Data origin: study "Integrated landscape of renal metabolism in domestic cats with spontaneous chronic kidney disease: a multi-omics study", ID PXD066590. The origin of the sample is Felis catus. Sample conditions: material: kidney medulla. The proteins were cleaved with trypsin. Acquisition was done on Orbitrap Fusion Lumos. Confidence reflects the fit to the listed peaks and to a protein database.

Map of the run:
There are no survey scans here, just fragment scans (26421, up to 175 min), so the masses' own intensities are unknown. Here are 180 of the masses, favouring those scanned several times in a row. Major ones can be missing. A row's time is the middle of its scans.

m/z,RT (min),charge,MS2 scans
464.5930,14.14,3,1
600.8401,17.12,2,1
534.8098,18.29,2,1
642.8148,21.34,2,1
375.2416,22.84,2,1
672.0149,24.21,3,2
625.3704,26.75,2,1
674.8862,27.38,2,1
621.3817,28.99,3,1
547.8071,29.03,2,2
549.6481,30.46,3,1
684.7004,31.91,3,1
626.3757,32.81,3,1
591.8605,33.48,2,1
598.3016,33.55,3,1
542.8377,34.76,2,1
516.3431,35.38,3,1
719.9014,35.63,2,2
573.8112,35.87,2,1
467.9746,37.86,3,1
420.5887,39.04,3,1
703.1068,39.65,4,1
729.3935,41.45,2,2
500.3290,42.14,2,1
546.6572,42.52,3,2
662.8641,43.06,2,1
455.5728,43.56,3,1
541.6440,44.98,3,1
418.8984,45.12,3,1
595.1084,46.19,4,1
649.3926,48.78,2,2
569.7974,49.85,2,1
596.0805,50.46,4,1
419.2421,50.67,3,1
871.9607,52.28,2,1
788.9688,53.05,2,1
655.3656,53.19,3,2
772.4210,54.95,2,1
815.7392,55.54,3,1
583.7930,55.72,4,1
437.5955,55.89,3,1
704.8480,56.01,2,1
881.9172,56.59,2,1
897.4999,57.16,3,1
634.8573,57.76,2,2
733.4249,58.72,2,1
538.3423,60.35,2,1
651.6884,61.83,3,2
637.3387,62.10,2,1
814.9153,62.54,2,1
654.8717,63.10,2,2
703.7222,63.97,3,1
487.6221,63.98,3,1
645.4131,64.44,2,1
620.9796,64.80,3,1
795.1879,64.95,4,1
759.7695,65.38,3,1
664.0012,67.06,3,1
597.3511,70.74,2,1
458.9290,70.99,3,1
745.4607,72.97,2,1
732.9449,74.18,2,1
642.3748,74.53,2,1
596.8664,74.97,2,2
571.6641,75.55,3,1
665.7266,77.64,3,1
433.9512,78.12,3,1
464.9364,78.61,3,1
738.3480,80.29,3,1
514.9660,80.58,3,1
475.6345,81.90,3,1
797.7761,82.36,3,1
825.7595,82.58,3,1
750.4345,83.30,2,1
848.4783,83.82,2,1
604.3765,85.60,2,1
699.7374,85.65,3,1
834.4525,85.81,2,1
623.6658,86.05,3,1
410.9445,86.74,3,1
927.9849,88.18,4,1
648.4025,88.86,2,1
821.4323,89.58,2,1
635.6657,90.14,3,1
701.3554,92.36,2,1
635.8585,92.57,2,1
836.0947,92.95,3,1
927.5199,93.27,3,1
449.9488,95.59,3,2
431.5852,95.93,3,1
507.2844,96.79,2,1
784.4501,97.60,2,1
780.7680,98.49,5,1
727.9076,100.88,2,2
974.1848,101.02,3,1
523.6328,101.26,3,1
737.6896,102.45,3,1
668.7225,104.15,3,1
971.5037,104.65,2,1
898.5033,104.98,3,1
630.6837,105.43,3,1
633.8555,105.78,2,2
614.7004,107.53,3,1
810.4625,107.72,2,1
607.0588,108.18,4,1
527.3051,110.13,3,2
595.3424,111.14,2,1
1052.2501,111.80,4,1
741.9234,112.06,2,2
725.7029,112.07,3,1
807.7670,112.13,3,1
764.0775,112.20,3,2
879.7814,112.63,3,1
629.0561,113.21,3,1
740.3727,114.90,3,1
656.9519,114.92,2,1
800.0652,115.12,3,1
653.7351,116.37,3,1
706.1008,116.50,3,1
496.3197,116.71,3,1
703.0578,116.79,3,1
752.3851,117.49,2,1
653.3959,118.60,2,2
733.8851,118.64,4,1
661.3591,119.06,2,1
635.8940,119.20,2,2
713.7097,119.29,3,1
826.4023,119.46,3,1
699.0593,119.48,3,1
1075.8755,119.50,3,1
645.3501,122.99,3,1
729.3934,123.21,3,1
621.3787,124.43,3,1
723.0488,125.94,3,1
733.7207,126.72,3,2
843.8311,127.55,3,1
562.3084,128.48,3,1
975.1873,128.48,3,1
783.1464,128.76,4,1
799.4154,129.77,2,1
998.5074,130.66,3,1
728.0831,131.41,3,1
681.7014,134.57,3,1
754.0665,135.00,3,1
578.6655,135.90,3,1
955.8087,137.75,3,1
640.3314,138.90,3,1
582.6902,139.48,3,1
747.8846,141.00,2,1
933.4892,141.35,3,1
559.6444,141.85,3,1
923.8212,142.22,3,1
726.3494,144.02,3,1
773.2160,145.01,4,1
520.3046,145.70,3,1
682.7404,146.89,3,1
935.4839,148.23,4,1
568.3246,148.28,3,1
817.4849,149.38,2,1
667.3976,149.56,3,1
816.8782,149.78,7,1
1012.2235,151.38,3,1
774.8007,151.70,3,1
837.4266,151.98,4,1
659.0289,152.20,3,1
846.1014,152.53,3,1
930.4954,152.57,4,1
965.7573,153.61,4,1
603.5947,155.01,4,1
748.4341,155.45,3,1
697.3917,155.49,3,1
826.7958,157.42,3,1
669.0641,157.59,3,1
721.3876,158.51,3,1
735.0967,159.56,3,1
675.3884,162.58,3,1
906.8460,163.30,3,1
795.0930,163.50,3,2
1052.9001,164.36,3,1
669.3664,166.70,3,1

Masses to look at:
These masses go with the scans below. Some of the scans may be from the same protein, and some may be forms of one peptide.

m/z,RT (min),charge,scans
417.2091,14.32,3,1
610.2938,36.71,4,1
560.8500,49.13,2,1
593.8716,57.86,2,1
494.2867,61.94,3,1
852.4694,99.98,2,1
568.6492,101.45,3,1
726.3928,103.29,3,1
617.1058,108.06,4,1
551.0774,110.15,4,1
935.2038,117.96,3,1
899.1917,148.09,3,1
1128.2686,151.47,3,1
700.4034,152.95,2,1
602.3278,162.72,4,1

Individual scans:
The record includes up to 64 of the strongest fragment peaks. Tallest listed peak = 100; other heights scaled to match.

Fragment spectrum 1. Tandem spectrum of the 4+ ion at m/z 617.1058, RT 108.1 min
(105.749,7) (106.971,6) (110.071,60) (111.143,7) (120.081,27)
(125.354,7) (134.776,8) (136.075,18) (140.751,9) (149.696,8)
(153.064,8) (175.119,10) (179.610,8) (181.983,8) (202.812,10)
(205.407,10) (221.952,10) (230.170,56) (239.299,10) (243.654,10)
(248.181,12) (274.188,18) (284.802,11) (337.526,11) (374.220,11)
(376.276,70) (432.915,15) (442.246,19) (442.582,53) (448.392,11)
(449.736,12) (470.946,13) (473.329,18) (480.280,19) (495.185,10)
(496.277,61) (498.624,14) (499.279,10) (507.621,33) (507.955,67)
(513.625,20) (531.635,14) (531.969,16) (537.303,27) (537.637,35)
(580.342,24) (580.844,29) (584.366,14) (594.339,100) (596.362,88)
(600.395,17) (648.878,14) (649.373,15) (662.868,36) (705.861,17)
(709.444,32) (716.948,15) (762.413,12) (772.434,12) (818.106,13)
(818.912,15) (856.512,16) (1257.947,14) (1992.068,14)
What it could be:
- [TMT6plex]-DDSSK[TMT6plex]PVHLTAFLGYK[TMT6plex] [0.99]
Marked peaks: y1 376.276; y3 596.362; y4 709.444; y5 856.512; b5(2+) 496.277; b7(2+) 594.339; b8(2+) 662.868; b8(3+) 442.246; b10(3+) 513.625; b11(3+) 537.303; Imm-H 110.071; Imm-F 120.081; Imm-Y 136.075; cleaved tag 230.170; b11(3+) iso1 537.637

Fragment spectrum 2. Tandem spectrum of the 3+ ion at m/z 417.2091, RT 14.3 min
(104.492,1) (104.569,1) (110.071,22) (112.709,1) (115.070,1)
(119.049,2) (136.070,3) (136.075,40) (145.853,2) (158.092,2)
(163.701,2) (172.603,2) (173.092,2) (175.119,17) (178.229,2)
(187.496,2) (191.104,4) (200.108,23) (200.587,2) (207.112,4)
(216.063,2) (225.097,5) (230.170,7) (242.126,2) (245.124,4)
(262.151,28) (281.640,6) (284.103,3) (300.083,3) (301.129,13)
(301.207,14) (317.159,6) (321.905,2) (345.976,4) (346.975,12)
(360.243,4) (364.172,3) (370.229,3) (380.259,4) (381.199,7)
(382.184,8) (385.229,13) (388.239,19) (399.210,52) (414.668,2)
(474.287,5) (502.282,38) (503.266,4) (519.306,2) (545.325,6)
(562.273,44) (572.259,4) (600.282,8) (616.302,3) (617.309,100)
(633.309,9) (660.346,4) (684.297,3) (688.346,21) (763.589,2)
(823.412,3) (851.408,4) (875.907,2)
What it could be:
- [TMT6plex]-ASNDAYHSR [0.99]
Marked peaks: y1 175.119; y2 262.151; y3 399.210; y3(2+) 200.108; y4 562.273; y4(2+) 281.640; y5 633.309; y5(2+) 317.159; b1 301.207; b2 388.239; b3 502.282; b4 617.309; b5 688.346; b6 851.408; y1-NH3 158.092; y2-NH3 245.124; y3-H2O 381.199; y3-NH3 382.184; y3-H2O(2+) 191.104; b2-H2O 370.229; b4-NH3 600.282; a2 360.243; a3 474.287; a5 660.346; a6 823.412; int(HS) 225.097; int(YH) 301.129; Imm-H 110.071; Imm-Y 136.075; cleaved tag 230.170

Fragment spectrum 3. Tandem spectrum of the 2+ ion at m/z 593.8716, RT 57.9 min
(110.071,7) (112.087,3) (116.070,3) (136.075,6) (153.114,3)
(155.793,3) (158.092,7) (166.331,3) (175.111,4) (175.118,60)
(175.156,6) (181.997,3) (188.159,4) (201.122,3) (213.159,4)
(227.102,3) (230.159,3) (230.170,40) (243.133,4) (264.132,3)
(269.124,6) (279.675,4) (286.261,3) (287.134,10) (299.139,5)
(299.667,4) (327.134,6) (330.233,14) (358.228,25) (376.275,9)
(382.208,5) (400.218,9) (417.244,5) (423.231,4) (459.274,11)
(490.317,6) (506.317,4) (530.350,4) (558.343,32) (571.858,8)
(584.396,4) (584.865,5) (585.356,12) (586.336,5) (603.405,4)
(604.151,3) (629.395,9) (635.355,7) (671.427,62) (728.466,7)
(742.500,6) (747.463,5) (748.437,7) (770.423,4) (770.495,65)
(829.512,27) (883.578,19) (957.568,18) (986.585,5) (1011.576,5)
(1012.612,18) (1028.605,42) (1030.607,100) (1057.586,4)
What it could be:
- [TMT6plex]-QTVLVLER [0.99]
Marked peaks: y1 175.118; y3 417.244; y5 629.395; y6 728.466; y7 829.512; b1 358.228; b2 459.274; b3 558.343; b4 671.427; b5 770.495; b6 883.578; b7 1012.612; y1-NH3 158.092; y2-NH3 287.134; y3-NH3 400.218; a1 330.233; a3 530.350; a5 742.500; p-H2O(2+) 584.865; p-NH3(2+) 585.356; int(TV) 201.122; int(VL) 213.159; int(LE) 243.133; Imm-R-NH3 112.087; cleaved tag 230.170

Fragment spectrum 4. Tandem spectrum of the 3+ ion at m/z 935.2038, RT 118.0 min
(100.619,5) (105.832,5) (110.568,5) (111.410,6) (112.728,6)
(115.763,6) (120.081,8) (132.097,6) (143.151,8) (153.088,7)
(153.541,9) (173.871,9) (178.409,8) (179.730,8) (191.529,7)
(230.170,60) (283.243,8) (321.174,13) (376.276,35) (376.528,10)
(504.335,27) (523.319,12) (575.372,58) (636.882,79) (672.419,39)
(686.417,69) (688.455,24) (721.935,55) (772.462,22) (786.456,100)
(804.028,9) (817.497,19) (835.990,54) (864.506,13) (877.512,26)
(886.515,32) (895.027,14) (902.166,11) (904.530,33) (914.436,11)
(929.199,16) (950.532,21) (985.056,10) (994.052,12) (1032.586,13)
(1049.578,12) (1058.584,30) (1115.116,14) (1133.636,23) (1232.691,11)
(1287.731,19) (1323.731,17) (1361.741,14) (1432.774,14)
What it could be:
- [TMT6plex]-LESEK[TMT6plex]LNVAEVTQSEIAQK[TMT6plex] [0.99]
Marked peaks: y1 376.276; y2 504.335; y3 575.372; y4 688.455; y5 817.497; y6 904.530; y7 1032.586; y8 1133.636; y10 1361.741; y11 1432.774; b5(2+) 523.319; b7(2+) 636.882; b8(2+) 686.417; b9(2+) 721.935; b10(2+) 786.456; b11(2+) 835.990; b12(2+) 886.515; b14(2+) 994.052; b15(2+) 1058.584; b16(2+) 1115.116; b12-H2O(2+) 877.512; b14-H2O(2+) 985.056; b15-H2O(2+) 1049.578; p-H2O(3+) 929.199; cleaved tag 230.170

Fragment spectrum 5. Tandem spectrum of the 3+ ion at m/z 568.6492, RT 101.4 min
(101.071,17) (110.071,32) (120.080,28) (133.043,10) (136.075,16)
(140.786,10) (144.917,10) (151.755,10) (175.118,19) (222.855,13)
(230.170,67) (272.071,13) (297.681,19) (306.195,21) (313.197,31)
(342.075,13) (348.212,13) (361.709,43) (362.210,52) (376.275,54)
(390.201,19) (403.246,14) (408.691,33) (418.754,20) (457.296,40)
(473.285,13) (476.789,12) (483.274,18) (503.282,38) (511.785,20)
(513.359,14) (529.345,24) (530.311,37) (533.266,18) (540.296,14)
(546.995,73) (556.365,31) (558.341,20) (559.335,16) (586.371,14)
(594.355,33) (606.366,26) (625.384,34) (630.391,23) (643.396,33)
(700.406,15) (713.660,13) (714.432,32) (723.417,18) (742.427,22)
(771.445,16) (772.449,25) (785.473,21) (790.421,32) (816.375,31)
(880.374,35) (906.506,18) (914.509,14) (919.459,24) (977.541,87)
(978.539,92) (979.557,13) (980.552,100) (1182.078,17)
What it could be:
- [TMT6plex]-GVAVSAAEC[Carbamidomethyl]TALGLR [0.99]
Marked peaks: y1 175.118; y5 529.345; y6 630.391; y7 790.421; y8 919.459; b3 457.296; b4 556.365; b5 643.396; b6 714.432; b7 785.473; b8 914.509; b5-H2O 625.384; Imm-C(cam) 133.043; cleaved tag 230.170

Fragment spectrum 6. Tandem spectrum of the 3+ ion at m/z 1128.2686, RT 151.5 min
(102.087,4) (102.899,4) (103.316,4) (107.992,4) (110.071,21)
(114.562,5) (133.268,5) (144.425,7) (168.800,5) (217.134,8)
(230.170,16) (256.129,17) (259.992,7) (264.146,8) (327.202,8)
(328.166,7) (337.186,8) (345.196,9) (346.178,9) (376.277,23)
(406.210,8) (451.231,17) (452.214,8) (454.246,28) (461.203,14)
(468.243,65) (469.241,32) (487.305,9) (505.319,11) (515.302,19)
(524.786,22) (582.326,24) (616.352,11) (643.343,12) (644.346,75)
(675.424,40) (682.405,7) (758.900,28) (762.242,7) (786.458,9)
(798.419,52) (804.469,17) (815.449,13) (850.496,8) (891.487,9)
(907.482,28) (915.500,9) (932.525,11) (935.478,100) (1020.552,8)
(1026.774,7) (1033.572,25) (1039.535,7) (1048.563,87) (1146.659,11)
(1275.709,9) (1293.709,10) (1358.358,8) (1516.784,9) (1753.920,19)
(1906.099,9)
What it could be:
- [TMT6plex]-DGIEPGHIPGTVNIPFTDFLTQEGLEK[TMT6plex] [0.99]
Marked peaks: y1 376.277; y2 505.319; y4 675.424; y5 804.469; y6 932.525; y7 1033.572; y8 1146.659; y13 1753.920; b1 345.196; b3 515.302; b4 644.346; b6 798.419; b7 935.478; b7(2+) 468.243; b8 1048.563; b8(2+) 524.786; b13 1516.784; b13(2+) 758.900; b14(2+) 815.449; y5-H2O 786.458; y6-NH3 915.500; y9-H2O 1275.709; b11-H2O(2+) 643.343; a3 487.305; a4 616.352; a7 907.482; int(PGT) 256.129; int(VNI) 327.202; int(PFT-H2O) 328.166; int(PFT) 346.178; int(PFTD) 461.203; int(PGTVN) 469.241; int(PGTVNI) 582.326; Imm-H 110.071; cleaved tag 230.170

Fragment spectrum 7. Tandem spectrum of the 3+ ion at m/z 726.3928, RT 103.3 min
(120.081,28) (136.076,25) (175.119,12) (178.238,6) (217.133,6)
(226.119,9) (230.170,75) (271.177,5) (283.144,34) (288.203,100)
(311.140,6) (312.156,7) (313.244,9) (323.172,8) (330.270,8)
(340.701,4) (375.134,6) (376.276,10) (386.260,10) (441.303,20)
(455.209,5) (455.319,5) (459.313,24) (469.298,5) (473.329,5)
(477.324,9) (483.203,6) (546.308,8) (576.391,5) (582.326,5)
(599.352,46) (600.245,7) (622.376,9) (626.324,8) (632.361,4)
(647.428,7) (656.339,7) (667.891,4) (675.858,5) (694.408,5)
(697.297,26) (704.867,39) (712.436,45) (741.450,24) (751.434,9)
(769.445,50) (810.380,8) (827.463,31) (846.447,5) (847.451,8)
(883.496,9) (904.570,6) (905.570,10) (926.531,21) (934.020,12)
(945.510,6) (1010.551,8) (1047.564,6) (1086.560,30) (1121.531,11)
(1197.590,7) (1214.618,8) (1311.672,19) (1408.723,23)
What it could be:
- FYTK[TMT6plex]PPQC[Carbamidomethyl]VDIPVDLR [0.99]
Marked peaks: y1 175.119; y2 288.203; y5 599.352; y6 712.436; y7 827.463; y8 926.531; y9 1086.560; y10 1214.618; y11 1311.672; y11(2+) 656.339; y12 1408.723; y12(2+) 704.867; y13(2+) 883.496; y14(2+) 934.020; b2 311.140; b4 769.445; b7(2+) 546.308; b8(2+) 626.324; b9(2+) 675.858; y2-NH3 271.177; y5-NH3 582.326; y10-NH3 1197.590; b4-H2O 751.434; a2 283.144; a4 741.450; int(PQ) 226.119; int(PVD) 312.156; int(PPQ) 323.172; int(C[Carbamidomethyl]VD) 375.134; int(TK[TMT6plex]-H2O) 441.303; int(K[TMT6plex]P) 455.319; int(TK[TMT6plex]) 459.313; int(PPQC[Carbamidomethyl]) 483.203; int(PQC[Carbamidomethyl]VD) 600.245; int(YTK[TMT6plex]) 622.376; int(PPQC[Carbamidomethyl]VD) 697.297; Imm-F 120.081; Imm-Y 136.076; cleaved tag 230.170

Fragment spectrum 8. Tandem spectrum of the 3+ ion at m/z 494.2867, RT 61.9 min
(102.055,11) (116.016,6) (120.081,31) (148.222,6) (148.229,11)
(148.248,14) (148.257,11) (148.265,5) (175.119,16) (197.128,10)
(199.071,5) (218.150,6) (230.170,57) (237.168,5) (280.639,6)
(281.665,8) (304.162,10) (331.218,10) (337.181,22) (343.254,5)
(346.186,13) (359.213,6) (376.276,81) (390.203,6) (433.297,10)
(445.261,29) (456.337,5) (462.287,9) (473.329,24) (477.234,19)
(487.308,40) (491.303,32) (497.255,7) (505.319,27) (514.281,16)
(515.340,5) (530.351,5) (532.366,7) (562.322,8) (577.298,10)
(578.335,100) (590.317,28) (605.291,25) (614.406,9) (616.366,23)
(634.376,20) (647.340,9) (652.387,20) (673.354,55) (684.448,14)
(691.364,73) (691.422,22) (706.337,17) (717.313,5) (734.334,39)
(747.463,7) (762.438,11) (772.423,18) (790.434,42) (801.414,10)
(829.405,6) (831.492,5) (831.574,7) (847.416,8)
What it could be:
- [TMT6plex]-C[Carbamidomethyl]SITVISDK[TMT6plex] [0.99]
Marked peaks: y1 376.276; y2 491.303; y3 578.335; y4 691.422; b1 390.203; b2 477.234; b3 590.317; b4 691.364; b5 790.434; b4-H2O 673.354; b5-H2O 772.423; a3 562.322; a5 762.438; cleaved tag 230.170

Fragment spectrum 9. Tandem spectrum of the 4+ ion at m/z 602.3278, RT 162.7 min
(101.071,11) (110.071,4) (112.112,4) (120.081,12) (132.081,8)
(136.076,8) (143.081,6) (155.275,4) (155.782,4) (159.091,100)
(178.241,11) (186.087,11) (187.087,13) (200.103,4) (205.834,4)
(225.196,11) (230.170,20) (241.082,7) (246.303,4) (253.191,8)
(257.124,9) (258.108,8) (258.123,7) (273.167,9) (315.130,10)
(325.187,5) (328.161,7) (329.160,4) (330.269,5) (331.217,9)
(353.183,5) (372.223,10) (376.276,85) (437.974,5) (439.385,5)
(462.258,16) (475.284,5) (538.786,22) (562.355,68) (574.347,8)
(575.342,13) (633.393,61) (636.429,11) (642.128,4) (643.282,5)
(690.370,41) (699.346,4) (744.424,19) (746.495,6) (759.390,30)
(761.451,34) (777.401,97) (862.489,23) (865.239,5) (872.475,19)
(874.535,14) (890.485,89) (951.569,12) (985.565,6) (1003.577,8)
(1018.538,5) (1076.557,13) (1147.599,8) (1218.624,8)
What it could be:
- [TMT6plex]-TMLDSLWAAGQELQAWK[TMT6plex] [0.99]
Marked peaks: y1 376.276; y2 562.355; y3 633.393; y4 761.451; y5 874.535; y6 1003.577; b1 331.217; b2 462.258; b3 575.342; b4 690.370; b5 777.401; b6 890.485; b7 1076.557; b8 1147.599; y2-NH3(2+) 273.167; y4-NH3 744.424; y6-H2O 985.565; b5-H2O 759.390; b6-H2O 872.475; a6 862.489; int(AA) 143.081; int(GQ) 186.087; int(QA) 200.103; int(AGQ) 257.124; int(QE) 258.108; int(WA) 258.123; int(GQE) 315.130; int(AAGQ) 328.161; int(WAA) 329.160; Imm-Q 101.071; Imm-W 159.091; cleaved tag 230.170

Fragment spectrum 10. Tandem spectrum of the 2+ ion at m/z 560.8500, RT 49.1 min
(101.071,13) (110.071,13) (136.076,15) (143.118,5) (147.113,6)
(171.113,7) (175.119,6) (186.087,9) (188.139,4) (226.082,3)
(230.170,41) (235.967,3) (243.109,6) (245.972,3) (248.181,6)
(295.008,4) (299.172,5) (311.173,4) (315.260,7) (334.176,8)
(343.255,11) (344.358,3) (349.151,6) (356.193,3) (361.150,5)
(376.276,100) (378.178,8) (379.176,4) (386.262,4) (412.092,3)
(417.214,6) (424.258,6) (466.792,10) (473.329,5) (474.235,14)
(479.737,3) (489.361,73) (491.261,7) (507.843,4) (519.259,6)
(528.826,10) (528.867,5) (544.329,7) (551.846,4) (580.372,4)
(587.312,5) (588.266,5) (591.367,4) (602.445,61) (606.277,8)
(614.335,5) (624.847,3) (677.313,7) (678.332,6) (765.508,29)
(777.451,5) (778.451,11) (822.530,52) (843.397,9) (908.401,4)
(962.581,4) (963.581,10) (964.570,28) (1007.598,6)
What it could be:
- IGQGYLIK[TMT6plex] [0.99]
Marked peaks: y1 376.276; y2 489.361; y3 602.445; y4 765.508; y5 822.530; b2 171.113; b3 299.172; b4 356.193; b5 519.259; b6-H2O 614.335; a2 143.118; a5 491.261; p-H2O(2+) 551.846; int(GQ) 186.087; int(GQG) 243.109; int(GYL) 334.176; int(QGY) 349.151; Imm-Q 101.071; Imm-Y 136.076; cleaved tag 230.170

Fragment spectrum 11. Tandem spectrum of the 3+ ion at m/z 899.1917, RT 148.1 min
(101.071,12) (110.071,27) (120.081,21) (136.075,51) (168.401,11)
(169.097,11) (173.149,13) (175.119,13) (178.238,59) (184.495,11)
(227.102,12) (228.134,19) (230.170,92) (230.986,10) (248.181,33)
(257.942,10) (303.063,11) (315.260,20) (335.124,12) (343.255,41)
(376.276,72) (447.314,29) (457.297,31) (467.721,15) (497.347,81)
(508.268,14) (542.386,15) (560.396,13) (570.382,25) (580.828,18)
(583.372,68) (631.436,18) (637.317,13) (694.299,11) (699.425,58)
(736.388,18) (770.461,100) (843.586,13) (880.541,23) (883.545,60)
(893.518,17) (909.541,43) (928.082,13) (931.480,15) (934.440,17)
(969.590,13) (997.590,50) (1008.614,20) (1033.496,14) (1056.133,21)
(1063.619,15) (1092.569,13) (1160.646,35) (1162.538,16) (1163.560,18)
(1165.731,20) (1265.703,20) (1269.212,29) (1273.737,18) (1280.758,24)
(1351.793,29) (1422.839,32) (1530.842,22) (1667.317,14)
What it could be:
- [TMT6plex]-LNLEAINYLAADGDFK[TMT6plex]IK[TMT6plex] [0.99]
Marked peaks: y1 376.276; y4(2+) 497.347; y6 1165.731; y6(2+) 583.372; y7 1280.758; y8 1351.793; y9 1422.839; b1 343.255; b2 457.297; b3 570.382; b4 699.425; b5 770.461; b6 883.545; b7 997.590; b8 1160.646; b9 1273.737; b12 1530.842; a1 315.260; a3 542.386; a7 969.590; p-NH3(3+) 893.518; int(NL) 228.134; Imm-F 120.081; Imm-Y 136.075; cleaved tag 230.170

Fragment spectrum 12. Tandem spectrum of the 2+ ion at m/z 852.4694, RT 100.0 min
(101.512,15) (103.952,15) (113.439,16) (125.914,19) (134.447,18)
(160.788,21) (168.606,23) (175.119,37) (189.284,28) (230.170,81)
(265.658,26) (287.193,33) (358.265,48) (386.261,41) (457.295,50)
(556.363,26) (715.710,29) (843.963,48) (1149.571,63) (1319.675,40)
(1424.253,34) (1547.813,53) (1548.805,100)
Same neutral mass as scan 5, at another charge. The peaks in common include that scan's b3, b4 and y1.
What it could be:
- [TMT6plex]-GVAVSAAEC[Carbamidomethyl]TALGLR [0.90]
Marked peaks: y1 175.119; b1 287.193; b2 386.261; b3 457.295; b4 556.363; a2 358.265; p-NH3(2+) 843.963; cleaved tag 230.170

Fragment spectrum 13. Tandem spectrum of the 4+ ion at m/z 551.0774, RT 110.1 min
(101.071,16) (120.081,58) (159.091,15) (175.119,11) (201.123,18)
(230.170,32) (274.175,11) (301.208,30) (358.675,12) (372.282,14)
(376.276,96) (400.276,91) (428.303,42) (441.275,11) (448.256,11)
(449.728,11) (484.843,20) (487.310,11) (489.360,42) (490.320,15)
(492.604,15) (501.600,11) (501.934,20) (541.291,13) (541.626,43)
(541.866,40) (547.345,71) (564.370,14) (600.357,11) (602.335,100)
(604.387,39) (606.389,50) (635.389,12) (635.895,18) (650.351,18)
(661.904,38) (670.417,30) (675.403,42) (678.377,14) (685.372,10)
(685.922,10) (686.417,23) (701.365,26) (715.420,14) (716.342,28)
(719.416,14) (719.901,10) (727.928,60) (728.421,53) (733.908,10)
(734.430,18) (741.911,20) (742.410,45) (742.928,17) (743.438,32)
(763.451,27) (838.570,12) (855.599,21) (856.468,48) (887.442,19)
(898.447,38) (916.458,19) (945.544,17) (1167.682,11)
What it could be: not identified

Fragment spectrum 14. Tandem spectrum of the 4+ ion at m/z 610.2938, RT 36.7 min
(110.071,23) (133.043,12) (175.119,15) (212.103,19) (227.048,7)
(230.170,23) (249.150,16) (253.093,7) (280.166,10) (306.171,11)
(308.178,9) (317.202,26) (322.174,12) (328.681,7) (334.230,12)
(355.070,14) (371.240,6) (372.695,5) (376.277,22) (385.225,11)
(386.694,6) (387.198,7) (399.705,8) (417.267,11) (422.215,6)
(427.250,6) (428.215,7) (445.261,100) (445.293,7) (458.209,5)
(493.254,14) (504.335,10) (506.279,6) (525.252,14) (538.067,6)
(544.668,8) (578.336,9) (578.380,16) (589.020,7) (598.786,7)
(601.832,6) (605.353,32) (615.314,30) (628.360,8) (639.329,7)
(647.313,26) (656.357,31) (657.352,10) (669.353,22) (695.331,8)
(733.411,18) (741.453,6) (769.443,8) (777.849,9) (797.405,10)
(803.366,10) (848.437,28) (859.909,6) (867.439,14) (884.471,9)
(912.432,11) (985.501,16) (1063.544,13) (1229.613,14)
What it could be:
- [TMT6plex]-SQPNLDTC[Carbamidomethyl]PFHDQPHLM[Oxidation]R [0.99]
Marked peaks: y1 175.119; y5 669.353; y6 797.405; y7 912.432; y8(2+) 525.252; y9(2+) 598.786; y10(2+) 647.313; y12(2+) 777.849; b1 317.202; b2 445.261; b4 656.357; b5 769.443; b6 884.471; y3-CH4SO 371.240; y5-CH4SO 605.353; y6-CH4SO 733.411; y7-CH4SO 848.437; y8-CH4SO 985.501; y8-CH4SO(2+) 493.254; y10-CH4SO 1229.613; y10-CH4SO(2+) 615.314; b2-H2O 427.250; b4-NH3 639.329; b6-NH3 867.439; a2 417.267; a4 628.360; int(PN) 212.103; int(HD) 253.093; Imm-H 110.071; Imm-C(cam) 133.043; cleaved tag 230.170

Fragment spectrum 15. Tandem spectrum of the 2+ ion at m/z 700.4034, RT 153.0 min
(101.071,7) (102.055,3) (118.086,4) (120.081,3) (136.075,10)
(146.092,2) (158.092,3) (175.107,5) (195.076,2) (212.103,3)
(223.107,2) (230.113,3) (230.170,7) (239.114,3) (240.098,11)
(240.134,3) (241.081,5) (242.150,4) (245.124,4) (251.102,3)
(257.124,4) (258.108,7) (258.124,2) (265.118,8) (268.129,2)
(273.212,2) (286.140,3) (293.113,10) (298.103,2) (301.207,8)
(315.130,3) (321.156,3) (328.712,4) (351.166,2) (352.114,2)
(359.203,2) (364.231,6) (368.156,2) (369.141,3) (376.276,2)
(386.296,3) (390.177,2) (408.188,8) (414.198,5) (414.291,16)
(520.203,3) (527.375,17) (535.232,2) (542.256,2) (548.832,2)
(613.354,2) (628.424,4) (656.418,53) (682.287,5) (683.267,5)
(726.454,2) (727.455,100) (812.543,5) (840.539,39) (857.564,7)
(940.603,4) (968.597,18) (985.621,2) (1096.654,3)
What it could be:
- [TMT6plex]-AILEALQQEGV [0.99]
Marked peaks: y1 118.086; y2 175.107; b1 301.207; b2 414.291; b3 527.375; b4 656.418; b5 727.455; b6 840.539; b7 968.597; b8 1096.654; y3-H2O 286.140; y4-H2O 414.198; y5-H2O 542.256; a1 273.212; a2 386.296; a4 628.424; a6 812.543; a7 940.603; int(QE-CO) 230.113; int(QE-H2O) 240.098; int(LQ) 242.150; int(QQ) 257.124; int(QE) 258.108; int(QEG) 315.130; Imm-Q 101.071; Imm-E 102.055; cleaved tag 230.170

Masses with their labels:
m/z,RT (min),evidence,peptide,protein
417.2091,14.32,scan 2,[TMT6plex]-ASNDAYHSR,CST3
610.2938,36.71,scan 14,[TMT6plex]-SQPNLDTC[Carbamidomethyl]PFHDQPHLM[Oxidation]R,CST3
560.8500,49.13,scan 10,IGQGYLIK[TMT6plex],RPL3
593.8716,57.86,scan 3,[TMT6plex]-QTVLVLER,TKFC
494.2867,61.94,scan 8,[TMT6plex]-C[Carbamidomethyl]SITVISDK[TMT6plex],DDO
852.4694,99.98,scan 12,[TMT6plex]-GVAVSAAEC[Carbamidomethyl]TALGLR,MTARC2
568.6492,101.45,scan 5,[TMT6plex]-GVAVSAAEC[Carbamidomethyl]TALGLR,MTARC2
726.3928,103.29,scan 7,FYTK[TMT6plex]PPQC[Carbamidomethyl]VDIPVDLR,SFRP1
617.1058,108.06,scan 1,[TMT6plex]-DDSSK[TMT6plex]PVHLTAFLGYK[TMT6plex],RPL3
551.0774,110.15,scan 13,unknown,-
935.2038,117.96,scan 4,[TMT6plex]-LESEK[TMT6plex]LNVAEVTQSEIAQK[TMT6plex],PARVA
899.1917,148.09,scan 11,[TMT6plex]-LNLEAINYLAADGDFK[TMT6plex]IK[TMT6plex],LGALS1
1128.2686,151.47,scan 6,[TMT6plex]-DGIEPGHIPGTVNIPFTDFLTQEGLEK[TMT6plex],Sulfurtransferase (A0ABI7XSB2)
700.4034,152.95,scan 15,[TMT6plex]-AILEALQQEGV,TKFC
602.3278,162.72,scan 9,[TMT6plex]-TMLDSLWAAGQELQAWK[TMT6plex],TKFC

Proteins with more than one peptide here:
- Scans 1 and 10: 2 peptides of Large ribosomal subunit protein uL3 (RPL3, A0ABI7YCV3). These scans cover residues 52-67 and 304-311 of its 420 residues.
- Scans 2 and 14: 2 peptides of Cystatin C (CST3, D5MTH1). These scans cover residues 64-72 and 103-120 of its 147 residues.
- Scans 3, 9 and 15: 3 peptides of Triokinase/FMN cyclase (TKFC, A0ABI8ABE6). These scans cover residues 373-380, 494-510 and 568-578 of its 578 residues.